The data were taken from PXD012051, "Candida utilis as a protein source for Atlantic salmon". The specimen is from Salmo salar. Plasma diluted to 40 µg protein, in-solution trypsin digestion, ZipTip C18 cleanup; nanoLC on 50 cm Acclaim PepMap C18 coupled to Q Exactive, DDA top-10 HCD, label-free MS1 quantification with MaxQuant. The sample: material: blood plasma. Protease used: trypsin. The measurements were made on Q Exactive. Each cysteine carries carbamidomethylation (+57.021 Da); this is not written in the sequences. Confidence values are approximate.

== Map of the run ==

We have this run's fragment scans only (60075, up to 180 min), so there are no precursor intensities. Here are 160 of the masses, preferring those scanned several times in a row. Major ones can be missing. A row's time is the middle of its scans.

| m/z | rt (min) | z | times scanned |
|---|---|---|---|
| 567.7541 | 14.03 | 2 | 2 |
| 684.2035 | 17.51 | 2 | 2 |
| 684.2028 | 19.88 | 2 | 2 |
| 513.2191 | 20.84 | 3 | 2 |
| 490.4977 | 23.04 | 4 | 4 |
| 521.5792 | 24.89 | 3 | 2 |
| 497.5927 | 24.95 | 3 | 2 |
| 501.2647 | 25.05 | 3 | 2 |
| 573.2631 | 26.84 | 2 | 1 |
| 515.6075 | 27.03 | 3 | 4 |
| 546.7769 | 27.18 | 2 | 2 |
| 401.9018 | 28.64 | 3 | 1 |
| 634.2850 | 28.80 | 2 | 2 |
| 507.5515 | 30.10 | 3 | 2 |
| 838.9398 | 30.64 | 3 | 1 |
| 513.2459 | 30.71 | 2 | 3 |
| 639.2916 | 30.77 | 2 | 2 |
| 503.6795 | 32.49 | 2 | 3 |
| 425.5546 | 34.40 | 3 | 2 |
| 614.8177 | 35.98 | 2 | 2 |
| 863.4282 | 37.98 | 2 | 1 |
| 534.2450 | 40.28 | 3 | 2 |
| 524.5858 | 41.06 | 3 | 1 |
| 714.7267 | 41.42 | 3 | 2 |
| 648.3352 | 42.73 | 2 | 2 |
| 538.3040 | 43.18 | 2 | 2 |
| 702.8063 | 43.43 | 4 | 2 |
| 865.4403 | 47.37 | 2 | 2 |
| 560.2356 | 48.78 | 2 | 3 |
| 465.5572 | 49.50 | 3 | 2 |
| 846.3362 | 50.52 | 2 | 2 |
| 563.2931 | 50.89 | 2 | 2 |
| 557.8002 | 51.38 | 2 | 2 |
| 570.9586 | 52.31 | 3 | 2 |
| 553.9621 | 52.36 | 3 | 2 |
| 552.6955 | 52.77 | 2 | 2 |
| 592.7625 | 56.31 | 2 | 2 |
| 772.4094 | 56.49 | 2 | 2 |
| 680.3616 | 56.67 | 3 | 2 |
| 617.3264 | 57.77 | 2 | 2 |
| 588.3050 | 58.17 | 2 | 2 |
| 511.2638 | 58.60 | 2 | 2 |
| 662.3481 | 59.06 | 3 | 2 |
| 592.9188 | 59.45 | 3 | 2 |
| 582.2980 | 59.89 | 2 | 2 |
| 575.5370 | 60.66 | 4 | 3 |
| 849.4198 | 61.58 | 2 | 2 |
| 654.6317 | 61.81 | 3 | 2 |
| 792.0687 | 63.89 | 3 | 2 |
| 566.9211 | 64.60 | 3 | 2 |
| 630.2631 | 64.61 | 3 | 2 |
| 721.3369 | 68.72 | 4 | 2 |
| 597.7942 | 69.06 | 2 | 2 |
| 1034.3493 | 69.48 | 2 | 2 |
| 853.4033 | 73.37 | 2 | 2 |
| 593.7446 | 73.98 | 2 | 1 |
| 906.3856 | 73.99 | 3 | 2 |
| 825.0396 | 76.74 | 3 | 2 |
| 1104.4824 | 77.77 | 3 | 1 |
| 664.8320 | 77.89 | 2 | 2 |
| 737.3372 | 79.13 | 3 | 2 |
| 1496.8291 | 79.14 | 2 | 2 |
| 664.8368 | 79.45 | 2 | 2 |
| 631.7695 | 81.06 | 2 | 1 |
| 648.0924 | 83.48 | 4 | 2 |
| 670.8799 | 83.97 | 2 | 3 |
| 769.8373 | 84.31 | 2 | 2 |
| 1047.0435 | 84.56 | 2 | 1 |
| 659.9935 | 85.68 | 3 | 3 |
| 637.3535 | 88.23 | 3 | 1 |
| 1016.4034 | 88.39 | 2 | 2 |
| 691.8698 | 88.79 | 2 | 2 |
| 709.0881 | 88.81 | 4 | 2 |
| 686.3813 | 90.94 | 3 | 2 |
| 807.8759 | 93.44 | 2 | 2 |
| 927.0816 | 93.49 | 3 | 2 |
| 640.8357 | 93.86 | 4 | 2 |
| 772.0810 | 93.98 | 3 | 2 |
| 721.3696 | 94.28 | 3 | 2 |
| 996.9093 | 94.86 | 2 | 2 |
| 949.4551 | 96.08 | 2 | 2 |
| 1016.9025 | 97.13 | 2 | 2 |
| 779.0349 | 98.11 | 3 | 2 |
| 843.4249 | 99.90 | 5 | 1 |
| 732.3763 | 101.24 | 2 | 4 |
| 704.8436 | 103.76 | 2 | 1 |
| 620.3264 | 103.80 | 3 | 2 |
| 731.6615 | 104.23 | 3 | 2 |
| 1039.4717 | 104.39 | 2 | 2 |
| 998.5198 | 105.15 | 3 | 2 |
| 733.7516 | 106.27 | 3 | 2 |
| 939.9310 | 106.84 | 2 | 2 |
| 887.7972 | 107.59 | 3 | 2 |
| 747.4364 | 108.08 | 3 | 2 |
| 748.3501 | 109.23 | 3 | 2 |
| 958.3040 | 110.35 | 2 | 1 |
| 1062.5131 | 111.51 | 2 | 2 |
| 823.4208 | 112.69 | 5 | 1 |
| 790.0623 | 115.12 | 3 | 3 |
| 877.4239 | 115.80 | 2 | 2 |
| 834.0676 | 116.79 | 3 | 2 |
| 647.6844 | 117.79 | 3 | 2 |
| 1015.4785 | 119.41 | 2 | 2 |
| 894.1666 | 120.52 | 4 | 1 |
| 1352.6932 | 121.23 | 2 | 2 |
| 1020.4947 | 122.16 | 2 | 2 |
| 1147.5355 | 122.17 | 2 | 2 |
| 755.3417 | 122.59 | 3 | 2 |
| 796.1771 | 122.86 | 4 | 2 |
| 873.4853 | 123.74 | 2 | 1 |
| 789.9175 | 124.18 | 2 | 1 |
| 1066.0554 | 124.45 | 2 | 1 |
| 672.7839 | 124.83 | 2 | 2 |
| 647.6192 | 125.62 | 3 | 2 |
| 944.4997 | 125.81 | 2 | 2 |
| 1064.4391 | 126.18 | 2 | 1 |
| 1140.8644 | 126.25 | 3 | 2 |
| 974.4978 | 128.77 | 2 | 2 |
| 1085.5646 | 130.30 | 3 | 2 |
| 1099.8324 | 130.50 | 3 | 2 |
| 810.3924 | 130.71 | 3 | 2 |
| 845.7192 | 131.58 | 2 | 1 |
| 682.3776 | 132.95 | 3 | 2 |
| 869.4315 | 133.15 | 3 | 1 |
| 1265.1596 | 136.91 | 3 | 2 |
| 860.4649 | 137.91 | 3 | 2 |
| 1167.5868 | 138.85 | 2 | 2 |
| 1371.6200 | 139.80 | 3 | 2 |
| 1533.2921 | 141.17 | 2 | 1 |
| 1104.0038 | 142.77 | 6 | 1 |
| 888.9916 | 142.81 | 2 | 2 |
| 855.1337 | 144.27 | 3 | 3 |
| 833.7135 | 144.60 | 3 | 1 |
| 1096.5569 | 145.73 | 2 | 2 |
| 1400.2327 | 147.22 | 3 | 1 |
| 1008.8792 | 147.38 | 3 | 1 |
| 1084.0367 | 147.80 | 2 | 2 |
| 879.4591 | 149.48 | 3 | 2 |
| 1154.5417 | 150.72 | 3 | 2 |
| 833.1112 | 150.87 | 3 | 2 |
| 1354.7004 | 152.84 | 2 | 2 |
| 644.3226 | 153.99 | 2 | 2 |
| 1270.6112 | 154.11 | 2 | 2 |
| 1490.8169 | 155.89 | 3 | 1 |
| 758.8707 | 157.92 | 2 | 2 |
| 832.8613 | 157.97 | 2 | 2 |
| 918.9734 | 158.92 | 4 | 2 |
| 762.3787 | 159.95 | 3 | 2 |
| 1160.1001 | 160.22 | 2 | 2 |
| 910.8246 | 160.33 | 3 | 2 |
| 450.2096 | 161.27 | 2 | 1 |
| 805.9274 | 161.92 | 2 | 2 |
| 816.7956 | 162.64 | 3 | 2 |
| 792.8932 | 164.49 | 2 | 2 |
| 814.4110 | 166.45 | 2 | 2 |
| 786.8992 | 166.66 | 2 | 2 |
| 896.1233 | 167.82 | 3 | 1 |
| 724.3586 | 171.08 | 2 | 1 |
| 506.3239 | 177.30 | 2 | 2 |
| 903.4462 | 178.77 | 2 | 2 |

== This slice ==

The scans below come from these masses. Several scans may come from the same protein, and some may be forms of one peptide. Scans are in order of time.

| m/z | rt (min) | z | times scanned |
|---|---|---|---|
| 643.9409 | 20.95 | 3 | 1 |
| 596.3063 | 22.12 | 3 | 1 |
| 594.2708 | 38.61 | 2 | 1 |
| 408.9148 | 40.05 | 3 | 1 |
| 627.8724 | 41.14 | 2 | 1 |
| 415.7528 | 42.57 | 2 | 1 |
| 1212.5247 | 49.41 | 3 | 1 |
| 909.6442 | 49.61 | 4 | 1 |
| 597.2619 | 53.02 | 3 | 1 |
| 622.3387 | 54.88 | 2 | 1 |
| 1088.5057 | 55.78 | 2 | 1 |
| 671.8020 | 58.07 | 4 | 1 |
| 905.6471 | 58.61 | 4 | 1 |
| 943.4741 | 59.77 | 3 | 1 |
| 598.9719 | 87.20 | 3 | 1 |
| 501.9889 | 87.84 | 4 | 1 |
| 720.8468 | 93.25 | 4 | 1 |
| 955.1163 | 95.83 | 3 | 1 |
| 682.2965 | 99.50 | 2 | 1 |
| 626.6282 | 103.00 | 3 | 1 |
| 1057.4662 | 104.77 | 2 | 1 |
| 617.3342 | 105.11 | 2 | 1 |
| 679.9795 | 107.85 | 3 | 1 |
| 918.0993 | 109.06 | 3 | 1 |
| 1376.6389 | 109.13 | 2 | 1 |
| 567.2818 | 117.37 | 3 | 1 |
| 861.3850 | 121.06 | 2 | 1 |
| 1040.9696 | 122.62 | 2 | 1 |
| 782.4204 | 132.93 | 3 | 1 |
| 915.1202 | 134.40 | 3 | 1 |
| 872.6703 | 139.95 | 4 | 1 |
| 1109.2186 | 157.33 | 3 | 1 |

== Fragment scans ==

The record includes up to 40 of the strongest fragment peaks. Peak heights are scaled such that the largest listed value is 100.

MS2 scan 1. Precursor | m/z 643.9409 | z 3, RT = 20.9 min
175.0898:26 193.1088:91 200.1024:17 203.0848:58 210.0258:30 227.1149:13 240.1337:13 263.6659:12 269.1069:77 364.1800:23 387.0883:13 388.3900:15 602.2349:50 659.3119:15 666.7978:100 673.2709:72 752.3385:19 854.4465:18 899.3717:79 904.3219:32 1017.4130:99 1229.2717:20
Best candidate: AMAQEKDEQPEAGGCTHA
Posterior probability: 90%
Source protein: Fibrinogen beta chain (LOC106578170, A0A1S3NAJ7)
Peak assignments:
y9: 899.3717
y7: 673.2709
b2: 203.0848
y6: 602.2349
a2: 175.0898
b6: 659.3119
y2: 227.1149

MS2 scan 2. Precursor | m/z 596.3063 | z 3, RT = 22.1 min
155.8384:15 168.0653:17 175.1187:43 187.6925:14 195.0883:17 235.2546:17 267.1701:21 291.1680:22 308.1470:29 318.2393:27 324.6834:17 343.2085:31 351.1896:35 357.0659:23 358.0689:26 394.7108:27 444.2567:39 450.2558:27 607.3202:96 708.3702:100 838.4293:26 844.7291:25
Best candidate: GHRPLSRGSETYTPAR via the M+2 peak
Posterior probability: 90%
Source protein: Fibrinogen beta chain (LOC106578170, A0A1S3NAJ7)
Peak assignments:
y6: 708.3702
y5: 607.3202
y1: 175.1187
y4: 444.2567
b3: 351.1896
y3: 343.2085
b2: 195.0883
b6²⁺: 324.6834

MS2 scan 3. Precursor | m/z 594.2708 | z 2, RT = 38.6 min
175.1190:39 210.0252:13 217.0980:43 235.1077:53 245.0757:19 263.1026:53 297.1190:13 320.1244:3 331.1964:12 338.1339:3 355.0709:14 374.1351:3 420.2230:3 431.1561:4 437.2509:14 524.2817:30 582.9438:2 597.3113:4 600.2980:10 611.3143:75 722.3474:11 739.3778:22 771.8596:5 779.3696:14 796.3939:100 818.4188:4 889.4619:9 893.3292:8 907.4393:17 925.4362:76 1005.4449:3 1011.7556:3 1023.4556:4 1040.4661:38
Best candidate: FDEGQSSYVR
Posterior probability: 99%
Source protein: Collagen alpha-1(XXII) chain isoform X1 (LOC106570233, A0A1S3M3L4)
Peak assignments:
y7: 796.3939
y8: 925.4362
y5: 611.3143
b2: 263.1026
a2: 235.1077
y1: 175.1190
y9: 1040.4661
y4: 524.2817
y6: 739.3778
int. DE: 245.0757
y7-NH3: 779.3696
y3: 437.2509
y6-NH3: 722.3474
b4-H2O: 431.1561
int. SSY-H2O: 320.1244
y3-NH3: 420.2230
int. SSY: 338.1339
b3-H2O: 374.1351

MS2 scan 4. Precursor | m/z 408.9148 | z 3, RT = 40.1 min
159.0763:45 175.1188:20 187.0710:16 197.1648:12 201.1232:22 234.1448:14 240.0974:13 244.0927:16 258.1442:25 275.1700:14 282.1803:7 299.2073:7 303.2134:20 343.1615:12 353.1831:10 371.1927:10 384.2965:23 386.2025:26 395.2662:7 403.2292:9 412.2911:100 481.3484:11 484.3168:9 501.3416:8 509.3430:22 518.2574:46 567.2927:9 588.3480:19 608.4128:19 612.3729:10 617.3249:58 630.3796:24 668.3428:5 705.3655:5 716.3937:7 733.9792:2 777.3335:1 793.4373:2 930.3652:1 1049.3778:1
Best candidate: KVALPVVDQQK
Posterior probability: 99%
Source protein: Coagulation factor IX-like (LOC106612366, A0A1S3SX40)
Peak assignments:
b4: 412.2911
y5: 617.3249
y4: 518.2574
y3-NH3: 386.2025
y2-NH3: 258.1442
a4: 384.2965
b5: 509.3430
b6: 608.4128
int. DQ: 244.0927
y2: 275.1700
int. VDQ: 343.1615
a5: 481.3484
y3: 403.2292
y6: 716.3937
b4-NH3: 395.2662
b3: 299.2073
b3-NH3: 282.1803

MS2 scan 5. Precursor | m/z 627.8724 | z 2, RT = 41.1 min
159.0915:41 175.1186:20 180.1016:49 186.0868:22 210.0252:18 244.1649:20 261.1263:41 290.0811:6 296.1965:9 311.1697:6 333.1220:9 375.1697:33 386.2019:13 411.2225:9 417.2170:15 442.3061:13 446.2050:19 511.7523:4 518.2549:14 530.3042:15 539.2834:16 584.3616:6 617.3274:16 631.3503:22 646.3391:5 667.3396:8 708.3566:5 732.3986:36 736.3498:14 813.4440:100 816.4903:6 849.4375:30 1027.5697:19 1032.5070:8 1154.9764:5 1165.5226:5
Best candidate: KVTLPVVDQQK
Posterior probability: 90%
Source protein: a variant or close relative of Coagulation factor IX-like (LOC106612366, A0A1S3SX40)
Peak assignments:
y7: 813.4440
y9: 1027.5697
y5: 617.3274
int. PVVDQ: 539.2834
y4: 518.2549
b4: 442.3061
y3-NH3: 386.2019
int. PVVD: 411.2225
int. PVV: 296.1965
int. PVVDQQ: 667.3396

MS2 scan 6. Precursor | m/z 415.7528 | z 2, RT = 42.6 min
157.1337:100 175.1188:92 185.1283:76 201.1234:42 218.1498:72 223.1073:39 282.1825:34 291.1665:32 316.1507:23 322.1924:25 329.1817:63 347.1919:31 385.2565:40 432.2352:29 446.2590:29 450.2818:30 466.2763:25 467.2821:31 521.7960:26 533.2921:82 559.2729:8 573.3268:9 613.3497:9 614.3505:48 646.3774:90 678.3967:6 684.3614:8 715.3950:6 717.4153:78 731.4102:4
Best candidate: IALSVEAK
Posterior probability: 99%
Source protein: Collagen alpha-1(XXII) chain isoform X1 (LOC106570233, A0A1S3M3L4)
Peak assignments:
a2: 157.1337
y6: 646.3774
y5: 533.2921
y7: 717.4153
b2: 185.1283
y2: 218.1498
y3-H2O: 329.1817
y2-NH3: 201.1234
y3: 347.1919
y4: 446.2590
int. SVE: 316.1507
b6: 613.3497

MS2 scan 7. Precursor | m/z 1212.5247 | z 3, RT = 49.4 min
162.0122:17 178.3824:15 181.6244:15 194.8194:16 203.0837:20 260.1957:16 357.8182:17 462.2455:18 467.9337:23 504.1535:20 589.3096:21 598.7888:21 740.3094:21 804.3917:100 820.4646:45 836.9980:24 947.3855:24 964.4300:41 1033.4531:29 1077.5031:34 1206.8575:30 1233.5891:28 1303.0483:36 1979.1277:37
Best candidate: AMAQEKDEQPEAGGCTHASEQM(+15.99)GVLCPTGCELK
Posterior probability: 60%
Also possible: something unlisted, 40%
Source protein: Fibrinogen beta chain (LOC106578170, A0A1S3NAJ7), if the peptide is right
Peak assignments:
y7: 804.3917
y24²⁺: 1303.0483
y9: 1077.5031
y11: 1233.5891
y8-NH3: 947.3855
b2: 203.0837
y2: 260.1957

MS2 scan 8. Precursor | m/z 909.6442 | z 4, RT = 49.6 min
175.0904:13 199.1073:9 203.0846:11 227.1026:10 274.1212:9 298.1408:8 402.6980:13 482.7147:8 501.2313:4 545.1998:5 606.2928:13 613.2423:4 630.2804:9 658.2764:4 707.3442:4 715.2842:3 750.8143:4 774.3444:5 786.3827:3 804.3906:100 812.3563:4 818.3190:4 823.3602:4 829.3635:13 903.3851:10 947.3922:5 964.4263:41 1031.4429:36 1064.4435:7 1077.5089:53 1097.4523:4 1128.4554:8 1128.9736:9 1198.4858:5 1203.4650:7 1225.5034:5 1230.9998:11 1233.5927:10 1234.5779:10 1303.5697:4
Best candidate: AMAQEKDEQPEAGGCTHASEQM(+15.99)GVLCPTGCELK
Posterior probability: 90%
Source protein: Fibrinogen beta chain (LOC106578170, A0A1S3NAJ7)
Peak assignments:
y7: 804.3906
y9: 1077.5089
y8: 964.4263
b9: 1031.4429
a2: 175.0904
y5: 606.2928
y7²⁺: 402.6980
b2: 203.0846
b8: 903.3851
y11: 1233.5927
int. PE: 227.1026
b3: 274.1212
int. PT: 199.1073
y8²⁺: 482.7147
b21²⁺: 1128.4554
int. PEA: 298.1408
b20²⁺: 1064.4435
int. PTGCE: 545.1998
y8-NH3: 947.3922
b7: 774.3444
int. QEKD: 501.2313
y6: 707.3442
y7-H2O: 786.3827

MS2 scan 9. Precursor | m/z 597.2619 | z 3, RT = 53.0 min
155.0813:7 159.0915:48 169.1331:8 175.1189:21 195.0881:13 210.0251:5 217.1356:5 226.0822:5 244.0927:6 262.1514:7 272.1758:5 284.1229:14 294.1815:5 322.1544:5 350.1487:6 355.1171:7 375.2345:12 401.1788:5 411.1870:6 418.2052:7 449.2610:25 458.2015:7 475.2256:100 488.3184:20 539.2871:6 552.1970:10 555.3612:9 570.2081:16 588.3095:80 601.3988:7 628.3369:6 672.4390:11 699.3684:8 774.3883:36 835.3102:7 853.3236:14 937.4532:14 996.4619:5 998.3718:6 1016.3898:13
Best candidate: GHCNTPGEYWLGNER
Posterior probability: 99%
Source protein: a variant or close relative of Fibrinogen beta chain (LOC106578170, A0A1S3NAJ7)
Peak assignments:
y4: 475.2256
y5: 588.3095
W immonium: 159.0915
y6: 774.3883
y1: 175.1189
b5: 570.2081
b8: 853.3236
int. PGE: 284.1229
y7: 937.4532
b9: 1016.3898
b2: 195.0881
b5-H2O: 552.1970
b8-H2O: 835.3102
y4-NH3: 458.2015
y3: 418.2052
int. PG: 155.0813
b3: 355.1171
int. NE: 244.0927
int. YW: 350.1487
b9-H2O: 998.3718
int. YW-CO: 322.1544
int. NE-H2O: 226.0822
y3-NH3: 401.1788

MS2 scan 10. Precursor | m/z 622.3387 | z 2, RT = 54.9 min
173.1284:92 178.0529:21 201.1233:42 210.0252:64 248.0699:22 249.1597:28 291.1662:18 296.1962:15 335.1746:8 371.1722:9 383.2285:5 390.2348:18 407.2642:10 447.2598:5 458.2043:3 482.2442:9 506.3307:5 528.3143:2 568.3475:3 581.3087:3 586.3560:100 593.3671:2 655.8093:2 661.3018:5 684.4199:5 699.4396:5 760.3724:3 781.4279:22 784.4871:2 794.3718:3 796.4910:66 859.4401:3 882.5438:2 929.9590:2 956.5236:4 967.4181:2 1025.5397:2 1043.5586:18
Best candidate: TVSCPIPVVSGK
Posterior probability: 99%
Source protein: Fibrinogen beta chain (LOC106578170, A0A1S3NAJ7)
Peak assignments:
y6: 586.3560
a2: 173.1284
y8: 796.4910
b2: 201.1233
int. SC: 248.0699
y3: 291.1662
y4: 390.2348
y10: 1043.5586
int. PVV: 296.1962
int. PIPV: 407.2642
int. CPI: 371.1722
y7: 699.4396
int. PVVS: 383.2285
int. PIPVV: 506.3307
y9: 956.5236
int. SCPI: 458.2043
y6-H2O: 568.3475
int. PIPVVS: 593.3671
y10-H2O: 1025.5397

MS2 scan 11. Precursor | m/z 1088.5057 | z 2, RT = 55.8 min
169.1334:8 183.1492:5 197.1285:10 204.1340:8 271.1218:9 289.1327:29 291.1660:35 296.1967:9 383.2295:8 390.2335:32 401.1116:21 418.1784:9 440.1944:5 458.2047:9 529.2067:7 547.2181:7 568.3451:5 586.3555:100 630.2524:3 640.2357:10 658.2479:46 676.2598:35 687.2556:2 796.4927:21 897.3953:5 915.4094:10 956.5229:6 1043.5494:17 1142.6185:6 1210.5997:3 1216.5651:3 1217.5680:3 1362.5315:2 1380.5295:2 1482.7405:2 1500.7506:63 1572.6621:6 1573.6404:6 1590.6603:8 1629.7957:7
Relative to scan 10, the neutral mass is about 932.33 Da heavier. Shared peaks include that scan's y3, y4, y6, y8, y9 and y10.
Best candidate: EECKEPCTVSCPIPVVSGK
Posterior probability: 99%
Source protein: Fibrinogen beta chain (LOC106578170, A0A1S3NAJ7)
Peak assignments:
y6: 586.3555
y14: 1500.7506
b5-H2O: 658.2479
b5: 676.2598
y3: 291.1660
y4: 390.2335
int. CK: 289.1327
b3-H2O: 401.1116
y8: 796.4927
y10: 1043.5494
int. PV: 197.1285
int. PCTV: 458.2047
int. ECK: 418.1784
int. PVV: 296.1967
int. PVVS: 383.2295
b13: 1590.6603
int. PV-CO: 169.1334
y2: 204.1340
y15: 1629.7957
b4: 547.2181
b4-H2O: 529.2067
y11: 1142.6185
y9: 956.5229
b13-NH3: 1573.6404
y6-H2O: 568.3451
y14-H2O: 1482.7405
b11: 1380.5295

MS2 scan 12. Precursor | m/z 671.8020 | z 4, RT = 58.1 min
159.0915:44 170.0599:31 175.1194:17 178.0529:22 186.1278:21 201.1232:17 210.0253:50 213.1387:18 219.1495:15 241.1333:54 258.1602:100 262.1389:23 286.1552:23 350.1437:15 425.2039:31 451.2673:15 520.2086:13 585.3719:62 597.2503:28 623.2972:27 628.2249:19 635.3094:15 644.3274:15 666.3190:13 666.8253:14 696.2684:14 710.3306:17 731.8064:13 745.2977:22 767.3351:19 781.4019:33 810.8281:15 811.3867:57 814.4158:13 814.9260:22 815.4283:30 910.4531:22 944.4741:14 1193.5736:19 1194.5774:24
Best candidate: WVVSSAHCMHETPDHVTIGDYDK
Posterior probability: 90%
Source protein: a variant or close relative of Coagulation factor IX-like (LOC106612366, A0A1S3SX40)
Peak assignments:
a2: 258.1602
y7: 811.3867
W immonium: 159.0915
y3: 425.2039
y5: 597.2503
y2: 262.1389
b2: 286.1552
y8: 910.4531
y20³⁺: 767.3351
y6: 710.3306
int. PDH: 350.1437
int. HVTI: 451.2673

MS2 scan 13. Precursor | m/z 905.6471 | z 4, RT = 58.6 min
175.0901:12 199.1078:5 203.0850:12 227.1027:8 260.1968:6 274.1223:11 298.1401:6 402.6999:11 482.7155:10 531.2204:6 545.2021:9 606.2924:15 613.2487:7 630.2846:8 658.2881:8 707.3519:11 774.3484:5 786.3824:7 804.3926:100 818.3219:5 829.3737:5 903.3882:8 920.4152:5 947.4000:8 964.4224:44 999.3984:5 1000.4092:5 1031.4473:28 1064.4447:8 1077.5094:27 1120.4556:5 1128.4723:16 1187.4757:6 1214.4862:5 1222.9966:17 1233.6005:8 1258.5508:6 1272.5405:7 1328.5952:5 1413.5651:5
Relative to scan 8, the neutral mass is about 15.99 Da lighter. The peaks in common include scan 8's b21²⁺, y5, y7, y7²⁺, y8, y8²⁺, y9 and y11.
Best candidate: AMAQEKDEQPEAGGCTHASEQMGVLCPTGCELK
Posterior probability: 99%
Source protein: Fibrinogen beta chain (LOC106578170, A0A1S3NAJ7)
Peak assignments:
y7: 804.3926
y8: 964.4224
b9: 1031.4473
y9: 1077.5094
b21²⁺: 1128.4723
y5: 606.2924
b2: 203.0850
a2: 175.0901
y7²⁺: 402.6999
b3: 274.1223
y8²⁺: 482.7155
int. PTGCE: 545.2021
int. PTGCEL: 658.2881
int. PE: 227.1027
b8: 903.3882
y8-NH3: 947.4000
b20²⁺: 1064.4447
y11: 1233.6005
y7-H2O: 786.3824
int. PEA: 298.1401
b5: 531.2204
y2: 260.1968
int. PT: 199.1078
b7: 774.3484

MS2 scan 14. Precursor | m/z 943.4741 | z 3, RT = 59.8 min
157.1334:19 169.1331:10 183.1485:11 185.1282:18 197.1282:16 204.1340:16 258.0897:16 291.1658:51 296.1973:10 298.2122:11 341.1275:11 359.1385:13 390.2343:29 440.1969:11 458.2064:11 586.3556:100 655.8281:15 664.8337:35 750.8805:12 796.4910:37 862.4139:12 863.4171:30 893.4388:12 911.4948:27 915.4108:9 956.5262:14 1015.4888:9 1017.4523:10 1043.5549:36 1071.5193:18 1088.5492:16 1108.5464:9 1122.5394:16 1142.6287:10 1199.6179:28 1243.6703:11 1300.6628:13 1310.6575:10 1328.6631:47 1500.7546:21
Relative to scan 11, the neutral mass is about 652.40 Da heavier. The peaks in common include that scan's y3, y4, y6, y8, y9, y10, y11 and y14. Shifted by that mass: scan 11's b4 to 1199.6179 (b10 here), b5 to 1328.6631 (b11 here).
Best candidate: AILAQREECKEPCTVSCPIPVVSGK
Posterior probability: 99%
Source protein: Fibrinogen beta chain (LOC106578170, A0A1S3NAJ7)
Peak assignments:
y6: 586.3556
y3: 291.1658
b11: 1328.6631
y8: 796.4910
y10: 1043.5549
b11²⁺: 664.8337
y4: 390.2343
b10: 1199.6179
b8: 911.4948
y14: 1500.7546
a2: 157.1334
b2: 185.1282
b9: 1071.5193
y2: 204.1340
int. PC: 258.0897
int. PV: 197.1282
b11-H2O²⁺: 655.8281
y9: 956.5262
a11: 1300.6628
int. PCT: 359.1385
y14²⁺: 750.8805
b15²⁺: 893.4388
int. PCTV: 458.2064
b3: 298.2122
int. PCT-H2O: 341.1275
y12: 1243.6703
int. PVV: 296.1973
y11: 1142.6287
b11-H2O: 1310.6575
int. PV-CO: 169.1331

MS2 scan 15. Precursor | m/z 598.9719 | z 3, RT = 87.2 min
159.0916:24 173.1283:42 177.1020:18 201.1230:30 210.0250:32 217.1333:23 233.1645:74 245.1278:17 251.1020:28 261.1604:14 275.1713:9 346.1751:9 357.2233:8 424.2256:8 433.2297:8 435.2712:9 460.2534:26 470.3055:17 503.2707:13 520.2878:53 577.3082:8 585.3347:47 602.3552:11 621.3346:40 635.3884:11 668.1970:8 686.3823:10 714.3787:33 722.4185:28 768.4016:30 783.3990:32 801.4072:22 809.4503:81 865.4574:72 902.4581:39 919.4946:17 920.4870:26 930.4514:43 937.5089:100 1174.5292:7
Best candidate: RSLLDESEPFTPTFR
Posterior probability: 99%
Source protein: a variant or close relative of Coagulation factor IX-like (LOC106612366, A0A1S3SX40)
Peak assignments:
y7: 865.4574
y4: 520.2878
b5: 585.3347
b8: 930.4514
y5: 621.3346
a8: 902.4581
b6: 714.3787
b7-H2O: 783.3990
y6: 768.4016
b7: 801.4072
b4: 470.3055
a6: 686.3823
int. PFT: 346.1751
y7²⁺: 433.2297
y7-H2O²⁺: 424.2256
b3: 357.2233
Looks chimeric with: FIQSSISFLR [z=2] - b2 261.1604, y3 435.2712, y5 635.3884, y6 722.4185, y7 809.4503, y8 937.5089

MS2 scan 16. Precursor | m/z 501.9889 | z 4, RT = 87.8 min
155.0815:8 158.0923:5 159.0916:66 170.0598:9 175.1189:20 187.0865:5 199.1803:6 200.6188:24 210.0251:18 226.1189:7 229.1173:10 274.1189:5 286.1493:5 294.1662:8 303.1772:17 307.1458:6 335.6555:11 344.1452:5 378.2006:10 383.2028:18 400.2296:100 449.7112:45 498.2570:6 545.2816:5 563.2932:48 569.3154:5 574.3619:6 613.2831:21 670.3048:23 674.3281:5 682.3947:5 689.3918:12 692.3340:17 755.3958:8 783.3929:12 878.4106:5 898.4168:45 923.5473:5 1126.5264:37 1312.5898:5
Best candidate: RHGFDGLDLDWEYPGAR via the M+1 peak
Posterior probability: 99%
Source protein: chitinase (LOC106577510, A0A1S3N6L1)
Peak assignments:
y4: 400.2296
W immonium: 159.0916
y5: 563.2932
b8: 898.4168
b8²⁺: 449.7112
b10: 1126.5264
y4²⁺: 200.6188
b6: 670.3048
b5: 613.2831
y1: 175.1189
y4-NH3: 383.2028
y3: 303.1772
y6: 692.3340
b7: 783.3929
b6²⁺: 335.6555
int. LD: 229.1173
b2: 294.1662
int. PG: 155.0815
a7: 755.3958
int. PGA: 226.1189
b4: 498.2570
b5²⁺: 307.1458
y3-NH3: 286.1493
y1-NH3: 158.0923
y7: 878.4106
y6-H2O: 674.3281
int. DLD: 344.1452

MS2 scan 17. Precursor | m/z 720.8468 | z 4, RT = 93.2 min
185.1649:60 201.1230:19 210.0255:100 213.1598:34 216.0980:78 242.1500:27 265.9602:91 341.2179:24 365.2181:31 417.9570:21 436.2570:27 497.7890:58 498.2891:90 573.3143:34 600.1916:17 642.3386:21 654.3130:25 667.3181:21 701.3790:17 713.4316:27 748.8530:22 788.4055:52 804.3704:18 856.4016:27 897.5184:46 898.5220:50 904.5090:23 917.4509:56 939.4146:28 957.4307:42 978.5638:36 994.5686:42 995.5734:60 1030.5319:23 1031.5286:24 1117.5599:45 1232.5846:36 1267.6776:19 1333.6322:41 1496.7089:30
Best candidate: QLVSNENGDLVSQYTDSLESQHAFAK
Posterior probability: 99%
Source protein: Fibrinogen beta chain (LOC106578170, A0A1S3NAJ7)
Peak assignments:
int. SQ: 216.0980
int. LV-CO: 185.1649
y8: 917.4509
y7: 788.4055
y10: 1117.5599
b9: 957.4307
y12: 1333.6322
y11: 1232.5846
y5: 573.3143
int. LV: 213.1598
y3: 365.2181
y13: 1496.7089
b9-H2O: 939.4146
b2: 242.1500
y15²⁺: 856.4016
y4: 436.2570
b6-NH3: 654.3130
b3: 341.2179
y9 isotope: 1031.5286
y9: 1030.5319
y13²⁺: 748.8530
y12²⁺: 667.3181
y2-NH3: 201.1230
y14-NH3²⁺: 804.3704
y6: 701.3790

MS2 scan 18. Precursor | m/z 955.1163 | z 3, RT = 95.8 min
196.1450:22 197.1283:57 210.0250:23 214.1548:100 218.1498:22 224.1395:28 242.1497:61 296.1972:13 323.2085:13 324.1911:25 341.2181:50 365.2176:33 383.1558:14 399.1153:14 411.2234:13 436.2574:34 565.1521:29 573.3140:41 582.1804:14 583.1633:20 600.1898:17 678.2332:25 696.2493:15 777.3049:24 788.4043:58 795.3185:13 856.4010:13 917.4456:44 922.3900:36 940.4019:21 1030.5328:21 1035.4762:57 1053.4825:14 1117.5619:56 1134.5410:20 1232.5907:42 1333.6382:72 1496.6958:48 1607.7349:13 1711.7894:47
Against scan 17, the neutral mass is about 17.03 Da lighter. The peaks in common include that scan's y7, y8, y9, y10, y11, y12, y13 and y15²⁺. Moved by the same mass: that scan's b3 to 324.1911, b9 to 940.4019.
Best candidate: (-17.03)-QLVSNENGDLVSQYTDSLESQHAFAK
Posterior probability: 99%
Source protein: Fibrinogen beta chain (LOC106578170, A0A1S3NAJ7)
Peak assignments:
y12: 1333.6382
y7: 788.4043
a2: 197.1283
b10-H2O: 1035.4762
y10: 1117.5619
y13: 1496.6958
y15: 1711.7894
y8: 917.4456
y11: 1232.5907
y5: 573.3140
b9-H2O: 922.3900
y4: 436.2574
y3: 365.2176
b3: 324.1911
y2: 218.1498
y9: 1030.5328
b9: 940.4019
b11-H2O: 1134.5410
b10: 1053.4825
b4: 411.2234
y15²⁺: 856.4010
a3: 296.1972
y14-NH3: 1607.7349

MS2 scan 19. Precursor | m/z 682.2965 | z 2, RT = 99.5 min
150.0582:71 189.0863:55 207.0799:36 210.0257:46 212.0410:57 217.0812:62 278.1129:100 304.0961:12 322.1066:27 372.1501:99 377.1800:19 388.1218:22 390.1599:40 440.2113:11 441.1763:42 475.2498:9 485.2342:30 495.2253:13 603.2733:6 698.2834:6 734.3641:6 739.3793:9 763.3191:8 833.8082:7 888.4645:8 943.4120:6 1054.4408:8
Best candidate: SSNTIYNYVDGM
Posterior probability: 99%
Source protein: Fibrinogen beta chain (LOC106578170, A0A1S3NAJ7)
Peak assignments:
int. YN: 278.1129
b4-H2O: 372.1501
y1: 150.0582
int. YNY: 441.1763
b4: 390.1599
y2: 207.0799
b5-H2O: 485.2342
y3: 322.1066
int. NYV: 377.1800
y3-H2O: 304.0961
b7-NH3: 763.3191
b8: 943.4120
y6: 698.2834

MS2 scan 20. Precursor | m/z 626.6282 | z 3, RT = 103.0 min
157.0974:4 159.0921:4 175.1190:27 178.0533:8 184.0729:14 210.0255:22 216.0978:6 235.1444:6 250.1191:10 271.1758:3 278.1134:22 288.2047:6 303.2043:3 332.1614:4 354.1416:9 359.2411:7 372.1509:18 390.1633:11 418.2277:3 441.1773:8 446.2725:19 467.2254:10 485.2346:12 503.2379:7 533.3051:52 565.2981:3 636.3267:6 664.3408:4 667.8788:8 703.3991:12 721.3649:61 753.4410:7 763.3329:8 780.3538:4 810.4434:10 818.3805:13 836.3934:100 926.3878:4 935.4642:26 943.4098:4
Against scan 19, the neutral mass is about 514.28 Da heavier. The peaks in common include scan 19's b4 and b8. Shifted by that mass: scan 19's y1 to 664.3408 (y6 here), y2 to 721.3649 (y7 here), y3 to 836.3934 (y8 here).
Best candidate: SSNTIYNYVDGMSSALR
Posterior probability: 99%
Source protein: Fibrinogen beta chain (LOC106578170, A0A1S3NAJ7)
Peak assignments:
y8: 836.3934
y7: 721.3649
y5: 533.3051
y1: 175.1190
y9: 935.4642
int. YN: 278.1134
y4: 446.2725
b4-H2O: 372.1509
y8-H2O: 818.3805
b5-H2O: 485.2346
b4: 390.1633
int. YN-CO: 250.1191
int. YNY: 441.1773
b7-NH3: 763.3329
y3: 359.2411
y2: 288.2047
int. NT: 216.0978
b8-NH3: 926.3878
b7: 780.3538
b8: 943.4098
y6: 664.3408
y2-NH3: 271.1758

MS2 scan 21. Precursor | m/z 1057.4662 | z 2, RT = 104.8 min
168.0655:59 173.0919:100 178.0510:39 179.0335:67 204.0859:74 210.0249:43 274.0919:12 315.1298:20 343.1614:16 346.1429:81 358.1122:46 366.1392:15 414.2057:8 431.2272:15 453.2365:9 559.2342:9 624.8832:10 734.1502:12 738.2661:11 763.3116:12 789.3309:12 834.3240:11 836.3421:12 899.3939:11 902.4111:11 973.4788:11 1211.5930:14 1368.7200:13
Best candidate: MVDINSELASSYNEAESTGP
Posterior probability: 90%
Source protein: C4b-binding protein alpha chain isoform X2 (LOC106612146, A0A1S3SW38)
Peak assignments:
y2: 173.0919
b3: 346.1429
int. NEA: 315.1298
y4-H2O: 343.1614
b7: 789.3309
b9: 973.4788
b8: 902.4111

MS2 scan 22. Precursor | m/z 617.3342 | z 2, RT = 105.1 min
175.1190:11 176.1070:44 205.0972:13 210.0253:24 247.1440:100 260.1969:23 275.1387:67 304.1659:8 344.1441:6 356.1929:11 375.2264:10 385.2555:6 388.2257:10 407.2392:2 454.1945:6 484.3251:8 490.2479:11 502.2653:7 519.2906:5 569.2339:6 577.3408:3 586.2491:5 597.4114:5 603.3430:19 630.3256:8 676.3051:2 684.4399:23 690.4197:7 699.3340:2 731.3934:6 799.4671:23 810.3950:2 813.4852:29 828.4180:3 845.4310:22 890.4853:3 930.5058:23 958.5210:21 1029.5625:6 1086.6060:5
Best candidate: FGVMDSLVLPR
Posterior probability: 99%
Source protein: Uncharacterized protein isoform X1 (LOC106567195, A0A1S3LL35)
Peak assignments:
y7: 799.4671
y8: 930.5058
y6: 684.4399
b2: 205.0972
y1: 175.1190
y4: 484.3251
b3: 304.1659
y3: 385.2555
y10: 1086.6060
y5: 597.4114

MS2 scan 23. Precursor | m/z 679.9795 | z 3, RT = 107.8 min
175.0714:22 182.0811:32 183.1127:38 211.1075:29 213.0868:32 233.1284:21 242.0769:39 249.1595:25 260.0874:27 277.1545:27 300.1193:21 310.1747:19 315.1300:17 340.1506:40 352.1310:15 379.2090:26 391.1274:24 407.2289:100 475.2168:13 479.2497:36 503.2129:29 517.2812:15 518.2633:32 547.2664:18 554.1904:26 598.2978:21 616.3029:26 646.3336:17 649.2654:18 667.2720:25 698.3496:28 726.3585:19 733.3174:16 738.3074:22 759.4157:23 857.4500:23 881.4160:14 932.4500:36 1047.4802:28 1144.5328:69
Best candidate: DSGMYLVQPDSFYQPYK
Posterior probability: 99%
Source protein: Fibrinogen beta chain (LOC106578170, A0A1S3NAJ7)
Peak assignments:
y3: 407.2289
y9: 1144.5328
b3-H2O: 242.0769
y7: 932.4500
y4-NH3: 518.2633
int. PD: 213.0868
y8: 1047.4802
y5: 698.3496
int. YL: 277.1545
b3: 260.0874
b5: 554.1904
b6: 667.2720
int. YL-CO: 249.1595
b4: 391.1274
int. PDSFYQ: 738.3074
a2: 175.0714
int. PDS: 300.1193
y2: 310.1747
b6-H2O: 649.2654
int. GMY: 352.1310
y14-NH3²⁺: 881.4160

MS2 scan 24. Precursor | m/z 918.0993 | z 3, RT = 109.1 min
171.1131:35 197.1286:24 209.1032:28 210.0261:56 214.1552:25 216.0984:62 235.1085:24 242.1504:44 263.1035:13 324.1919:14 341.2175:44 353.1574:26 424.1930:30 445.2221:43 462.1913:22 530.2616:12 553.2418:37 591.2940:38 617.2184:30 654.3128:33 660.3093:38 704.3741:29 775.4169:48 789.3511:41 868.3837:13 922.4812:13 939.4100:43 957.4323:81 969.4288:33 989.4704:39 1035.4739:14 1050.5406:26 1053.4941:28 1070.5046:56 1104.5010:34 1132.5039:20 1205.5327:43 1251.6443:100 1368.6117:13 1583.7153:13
Relative to scan 17, this peptide measures about 128.08 Da lighter. The peaks in common include that scan's b2, b3 and b9. Shifted by that mass: that scan's y5 to 445.2221 (y4 here), y7 to 660.3093 (y6 here), y8 to 789.3511 (y7 here), y10 to 989.4704 (y9 here), y11 to 1104.5010 (y10 here).
Best candidate: QLVSNENGDLVSQYTDSLESQHAFA
Posterior probability: 99%
Source protein: Fibrinogen beta chain (LOC106578170, A0A1S3NAJ7)
Peak assignments:
b9: 957.4323
int. SQ: 216.0984
b10: 1070.5046
b3: 341.2175
b2: 242.1504
b9-H2O: 939.4100
y4: 445.2221
y11: 1205.5327
y7: 789.3511
y9: 989.4704
y6: 660.3093
y10: 1104.5010
b6-NH3: 654.3128
int. SQHA: 424.1930
b10-NH3: 1053.4941
int. HA: 209.1032
int. SQH: 353.1574
a2: 214.1552
b3-NH3: 324.1919
y14: 1583.7153
y12: 1368.6117

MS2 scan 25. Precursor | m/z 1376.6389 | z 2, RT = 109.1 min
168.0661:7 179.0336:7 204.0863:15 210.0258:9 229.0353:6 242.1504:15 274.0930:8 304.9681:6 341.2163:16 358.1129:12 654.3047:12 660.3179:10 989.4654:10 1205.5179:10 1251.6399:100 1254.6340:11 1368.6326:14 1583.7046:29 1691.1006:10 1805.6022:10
The same neutral mass as scan 24, in a different charge state and at about the same time. Shared peaks include scan 24's b2, b3, y6, y9, y12 and y14.
Best candidate: QLVSNENGDLVSQYTDSLESQHAFA
Posterior probability: 90%
Source protein: Fibrinogen beta chain (LOC106578170, A0A1S3NAJ7)
Peak assignments:
y14: 1583.7046
b3: 341.2163
b2: 242.1504
y12: 1368.6326
b6-NH3: 654.3047
y9: 989.4654
y6: 660.3179

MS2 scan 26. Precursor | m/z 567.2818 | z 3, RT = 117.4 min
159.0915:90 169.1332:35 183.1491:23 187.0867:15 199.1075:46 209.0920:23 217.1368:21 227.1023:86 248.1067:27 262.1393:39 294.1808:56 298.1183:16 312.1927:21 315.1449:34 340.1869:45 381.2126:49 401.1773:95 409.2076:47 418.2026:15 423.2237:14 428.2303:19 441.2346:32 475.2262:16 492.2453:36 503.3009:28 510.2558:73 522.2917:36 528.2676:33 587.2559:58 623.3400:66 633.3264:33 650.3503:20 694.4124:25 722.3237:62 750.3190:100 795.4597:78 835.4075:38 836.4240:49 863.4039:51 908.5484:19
Best candidate: REDWYLWQIFDK via the M+1 peak
Posterior probability: 99%
Source protein: Collagen alpha-1(XXII) chain isoform X1 (LOC106570233, A0A1S3M3L4)
Peak assignments:
b5: 750.3190
b3: 401.1773
W immonium: 159.0915
a5: 722.3237
b4: 587.2559
b6: 863.4039
y6: 836.4240
y3: 409.2076
y2: 262.1393
a6: 835.4075
y4: 522.2917
y5-NH3: 633.3264
y5: 650.3503
int. LWQ: 428.2303

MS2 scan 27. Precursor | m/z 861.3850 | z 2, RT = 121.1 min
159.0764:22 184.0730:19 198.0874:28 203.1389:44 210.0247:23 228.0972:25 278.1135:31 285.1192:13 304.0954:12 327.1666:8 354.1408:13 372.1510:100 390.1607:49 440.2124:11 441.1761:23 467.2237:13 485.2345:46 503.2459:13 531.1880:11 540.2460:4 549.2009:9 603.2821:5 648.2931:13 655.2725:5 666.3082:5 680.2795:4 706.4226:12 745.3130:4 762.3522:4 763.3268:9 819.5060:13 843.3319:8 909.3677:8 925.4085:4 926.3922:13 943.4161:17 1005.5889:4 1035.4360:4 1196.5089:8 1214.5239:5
Compared with scan 20, this peptide measures about 156.11 Da lighter. Shared peaks include scan 20's b4 and b8. Shifted by that mass: that scan's y3 to 203.1389 (y2 here).
Best candidate: SSNTIYNYVDGMSSAL
Posterior probability: 90%
Source protein: Fibrinogen beta chain (LOC106578170, A0A1S3NAJ7)
Peak assignments:
b4-H2O: 372.1510
b4: 390.1607
b5-H2O: 485.2345
y2: 203.1389
int. YN: 278.1135
int. YNY: 441.1761
int. SA: 159.0764
b8: 943.4161
b8-NH3: 926.3922
b5: 503.2459
b6-H2O: 648.2931
int. DGM: 304.0954
b7-NH3: 763.3268
b11-H2O: 1196.5089
b6: 666.3082
b11: 1214.5239
b8-H2O: 925.4085
int. YNYV: 540.2460

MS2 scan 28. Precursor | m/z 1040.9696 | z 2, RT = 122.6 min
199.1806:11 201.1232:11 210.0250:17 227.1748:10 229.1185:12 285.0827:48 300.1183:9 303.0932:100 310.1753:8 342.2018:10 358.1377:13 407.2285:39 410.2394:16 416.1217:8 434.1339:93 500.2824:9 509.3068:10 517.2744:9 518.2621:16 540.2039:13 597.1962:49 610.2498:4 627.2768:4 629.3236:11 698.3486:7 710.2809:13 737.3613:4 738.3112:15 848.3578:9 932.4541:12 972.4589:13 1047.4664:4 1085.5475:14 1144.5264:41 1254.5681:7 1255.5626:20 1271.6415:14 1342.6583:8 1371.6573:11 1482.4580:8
Compared with scan 23, the neutral mass is about 43.01 Da heavier. The peaks in common include that scan's y2, y3, y5, y7 and y9. Moved by the same mass: that scan's b3 to 303.0932, b4 to 434.1339, b5 to 597.1962, b6 to 710.2809.
Best candidate: (+43.01)-DSGMYLVQPDSFYQPYK
Posterior probability: 90%
Source protein: Fibrinogen beta chain (LOC106578170, A0A1S3NAJ7)
Peak assignments:
b3: 303.0932
b4: 434.1339
b5: 597.1962
b3-H2O: 285.0827
y9: 1144.5264
y3: 407.2285
y10-NH3: 1255.5626
y4-NH3: 518.2621
int. PDSFYQ: 738.3112
b6: 710.2809
y7: 932.4541
y11: 1371.6573
int. PDS: 300.1183
y4-H2O: 517.2744
y2: 310.1753
b4-H2O: 416.1217
y5: 698.3486
y10-H2O: 1254.5681
int. PDSFY: 610.2498

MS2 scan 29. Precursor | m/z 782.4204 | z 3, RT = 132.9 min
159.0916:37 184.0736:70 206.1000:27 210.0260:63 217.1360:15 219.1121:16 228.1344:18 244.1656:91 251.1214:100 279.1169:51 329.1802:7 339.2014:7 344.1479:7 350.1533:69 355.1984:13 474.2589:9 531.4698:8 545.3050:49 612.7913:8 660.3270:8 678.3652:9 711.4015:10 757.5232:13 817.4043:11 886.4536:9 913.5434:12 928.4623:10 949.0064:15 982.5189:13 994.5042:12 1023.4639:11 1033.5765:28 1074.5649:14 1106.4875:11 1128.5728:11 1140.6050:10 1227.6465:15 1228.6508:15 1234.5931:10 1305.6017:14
Best candidate: MFAVGIGEALKVELEEIAAEPK via the M+1 peak
Posterior probability: 90%
Source protein: Collagen alpha-1(XXII) chain isoform X1 (LOC106570233, A0A1S3M3L4)
Peak assignments:
a2: 251.1214
y2: 244.1656
b3: 350.1533
b2: 279.1169
y20²⁺: 1033.5765
int. AVG: 228.1344
int. FA: 219.1121
y11 isotope: 1228.6508
y11: 1227.6465
y9-NH3: 982.5189
y3-H2O: 355.1984
y10: 1128.5728
y12²⁺: 678.3652
y8: 886.4536

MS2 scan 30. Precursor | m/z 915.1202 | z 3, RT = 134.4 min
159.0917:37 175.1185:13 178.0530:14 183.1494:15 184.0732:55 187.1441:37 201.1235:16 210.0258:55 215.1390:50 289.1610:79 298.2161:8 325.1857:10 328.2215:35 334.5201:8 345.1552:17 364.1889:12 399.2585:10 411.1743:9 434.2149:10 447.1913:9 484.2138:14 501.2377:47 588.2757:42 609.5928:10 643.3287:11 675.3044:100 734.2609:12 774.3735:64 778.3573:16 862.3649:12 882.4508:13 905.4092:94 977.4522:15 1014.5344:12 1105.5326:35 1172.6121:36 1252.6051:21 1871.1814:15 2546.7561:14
Best candidate: TLLAVGGW(+15.99)NFGTQQFSIMVSSPDNR via the M+2 peak
Posterior probability: 99%
Source protein: chitinase (LOC106577510, A0A1S3N6L1)
Peak assignments:
y6: 675.3044
y8: 905.4092
y2: 289.1610
y7: 774.3735
b2: 215.1390
y4: 501.2377
y5: 588.2757
a2: 187.1441
W immonium: 159.0917
b3: 328.2215
y10: 1105.5326
y11: 1252.6051
int. SI: 201.1235
y4-NH3: 484.2138
y1: 175.1185
b4: 399.2585

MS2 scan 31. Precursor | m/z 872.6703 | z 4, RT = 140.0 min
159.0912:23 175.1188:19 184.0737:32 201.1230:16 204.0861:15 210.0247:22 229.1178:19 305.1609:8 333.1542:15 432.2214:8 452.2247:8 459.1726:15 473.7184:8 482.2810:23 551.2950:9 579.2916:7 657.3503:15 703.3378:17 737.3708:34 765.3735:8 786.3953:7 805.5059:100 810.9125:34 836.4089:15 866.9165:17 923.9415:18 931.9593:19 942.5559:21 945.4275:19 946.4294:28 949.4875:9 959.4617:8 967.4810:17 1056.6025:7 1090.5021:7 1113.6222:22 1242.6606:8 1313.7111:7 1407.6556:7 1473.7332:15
Best candidate: FGGAFVWALDLDDFANQFCAEGNHPLLGHLR
Posterior probability: 99%
Source protein: a variant or close relative of chitinase (LOC106577510, A0A1S3N6L1)
Peak assignments:
y7: 805.5059
y13²⁺: 737.3708
y14²⁺: 810.9125
W immonium: 159.0912
y4: 482.2810
y10: 1113.6222
y8: 942.5559
y16²⁺: 931.9593
int. LD: 229.1178
y1: 175.1188
y17²⁺: 967.4810
int. LD-CO: 201.1230
y12²⁺: 657.3503
int. DLDD: 459.1726
b8: 836.4089
y13: 1473.7332
b4: 333.1542
a6: 551.2950
b9: 949.4875
a4: 305.1609
b7: 765.3735
y11: 1242.6606
b6: 579.2916
b13: 1407.6556
y9: 1056.6025
y12: 1313.7111

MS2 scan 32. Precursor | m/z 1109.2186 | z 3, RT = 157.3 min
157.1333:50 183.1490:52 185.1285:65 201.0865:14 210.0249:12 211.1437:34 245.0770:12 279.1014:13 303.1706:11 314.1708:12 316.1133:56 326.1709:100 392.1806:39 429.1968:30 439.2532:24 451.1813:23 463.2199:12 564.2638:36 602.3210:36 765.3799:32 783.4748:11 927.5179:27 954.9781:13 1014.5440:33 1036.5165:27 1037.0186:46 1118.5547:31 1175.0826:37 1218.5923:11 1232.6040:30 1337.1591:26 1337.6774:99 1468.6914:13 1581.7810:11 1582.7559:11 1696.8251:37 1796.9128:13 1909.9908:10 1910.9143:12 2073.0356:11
Best candidate: none found

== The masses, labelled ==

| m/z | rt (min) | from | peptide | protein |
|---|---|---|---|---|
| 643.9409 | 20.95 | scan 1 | AMAQEKDEQPEAGGCTHA | Fibrinogen beta chain (A0A1S3NAJ7) |
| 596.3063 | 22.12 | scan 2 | GHRPLSRGSETYTPAR via the M+2 peak | Fibrinogen beta chain (A0A1S3NAJ7) |
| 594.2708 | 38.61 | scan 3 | FDEGQSSYVR | Collagen alpha-1(XXII) chain isoform X1 (A0A1S3M3L4) |
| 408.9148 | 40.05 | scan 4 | KVALPVVDQQK | Coagulation factor IX-like (A0A1S3SX40) |
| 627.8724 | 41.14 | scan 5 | KVTLPVVDQQK | a variant or close relative of Coagulation factor IX-like (A0A1S3SX40) |
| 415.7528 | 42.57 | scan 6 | IALSVEAK | Collagen alpha-1(XXII) chain isoform X1 (A0A1S3M3L4) |
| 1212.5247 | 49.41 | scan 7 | AMAQEKDEQPEAGGCTHASEQM(+15.99)GVLCPTGCELK (uncertain) | Fibrinogen beta chain (A0A1S3NAJ7), if the peptide is right |
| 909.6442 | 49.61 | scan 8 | AMAQEKDEQPEAGGCTHASEQM(+15.99)GVLCPTGCELK | Fibrinogen beta chain (A0A1S3NAJ7) |
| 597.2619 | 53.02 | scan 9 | GHCNTPGEYWLGNER | a variant or close relative of Fibrinogen beta chain (A0A1S3NAJ7) |
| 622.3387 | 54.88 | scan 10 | TVSCPIPVVSGK | Fibrinogen beta chain (A0A1S3NAJ7) |
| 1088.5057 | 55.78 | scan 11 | EECKEPCTVSCPIPVVSGK | Fibrinogen beta chain (A0A1S3NAJ7) |
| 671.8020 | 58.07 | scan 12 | WVVSSAHCMHETPDHVTIGDYDK | a variant or close relative of Coagulation factor IX-like (A0A1S3SX40) |
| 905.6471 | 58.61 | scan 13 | AMAQEKDEQPEAGGCTHASEQMGVLCPTGCELK | Fibrinogen beta chain (A0A1S3NAJ7) |
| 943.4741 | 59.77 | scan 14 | AILAQREECKEPCTVSCPIPVVSGK | Fibrinogen beta chain (A0A1S3NAJ7) |
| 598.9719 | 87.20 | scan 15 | RSLLDESEPFTPTFR | a variant or close relative of Coagulation factor IX-like (A0A1S3SX40) |
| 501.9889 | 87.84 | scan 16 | RHGFDGLDLDWEYPGAR via the M+1 peak | chitinase (A0A1S3N6L1) |
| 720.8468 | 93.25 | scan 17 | QLVSNENGDLVSQYTDSLESQHAFAK | Fibrinogen beta chain (A0A1S3NAJ7) |
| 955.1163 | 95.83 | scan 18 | (-17.03)-QLVSNENGDLVSQYTDSLESQHAFAK | Fibrinogen beta chain (A0A1S3NAJ7) |
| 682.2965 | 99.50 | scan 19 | SSNTIYNYVDGM | Fibrinogen beta chain (A0A1S3NAJ7) |
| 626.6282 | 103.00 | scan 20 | SSNTIYNYVDGMSSALR | Fibrinogen beta chain (A0A1S3NAJ7) |
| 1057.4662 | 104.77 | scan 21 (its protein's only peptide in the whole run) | MVDINSELASSYNEAESTGP | C4b-binding protein alpha chain isoform X2 (A0A1S3SW38) (rests on one peptide) |
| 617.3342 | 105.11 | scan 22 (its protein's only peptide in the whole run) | FGVMDSLVLPR | Uncharacterized protein isoform X1 (A0A1S3LL35) (rests on one peptide) |
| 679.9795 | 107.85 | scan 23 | DSGMYLVQPDSFYQPYK | Fibrinogen beta chain (A0A1S3NAJ7) |
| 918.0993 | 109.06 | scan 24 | QLVSNENGDLVSQYTDSLESQHAFA | Fibrinogen beta chain (A0A1S3NAJ7) |
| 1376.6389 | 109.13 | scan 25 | QLVSNENGDLVSQYTDSLESQHAFA | Fibrinogen beta chain (A0A1S3NAJ7) |
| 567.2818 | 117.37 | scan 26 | REDWYLWQIFDK via the M+1 peak | Collagen alpha-1(XXII) chain isoform X1 (A0A1S3M3L4) |
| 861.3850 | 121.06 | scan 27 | SSNTIYNYVDGMSSAL | Fibrinogen beta chain (A0A1S3NAJ7) |
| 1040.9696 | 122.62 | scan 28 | (+43.01)-DSGMYLVQPDSFYQPYK | Fibrinogen beta chain (A0A1S3NAJ7) |
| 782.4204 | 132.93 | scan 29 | MFAVGIGEALKVELEEIAAEPK via the M+1 peak | Collagen alpha-1(XXII) chain isoform X1 (A0A1S3M3L4) |
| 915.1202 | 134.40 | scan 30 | TLLAVGGW(+15.99)NFGTQQFSIMVSSPDNR via the M+2 peak | chitinase (A0A1S3N6L1) |
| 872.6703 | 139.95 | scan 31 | FGGAFVWALDLDDFANQFCAEGNHPLLGHLR | a variant or close relative of chitinase (A0A1S3N6L1) |
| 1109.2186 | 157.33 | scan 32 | unknown | - |

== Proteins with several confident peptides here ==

- Scans 1, 2, 8, 9, 10, 11, 13, 14, 17, 18, 19, 20, 23, 24, 25, 27 and 28: 13 peptides of Fibrinogen beta chain (LOC106578170, A0A1S3NAJ7) or of its close relatives. Scan 7 may belong here too.
- Scans 3, 6, 26 and 29: 4 peptides of Collagen alpha-1(XXII) chain isoform X1 (LOC106570233, A0A1S3M3L4). These scans cover residues 173-194, 265-274, 310-321 and 370-377 of its 1624 residues.
- Scans 4, 5, 12 and 15: 4 peptides of Coagulation factor IX-like (LOC106612366, A0A1S3SX40) or of its close relatives.
- Scans 16, 30 and 31: 3 peptides of chitinase (LOC106577510, A0A1S3N6L1) or of its close relatives.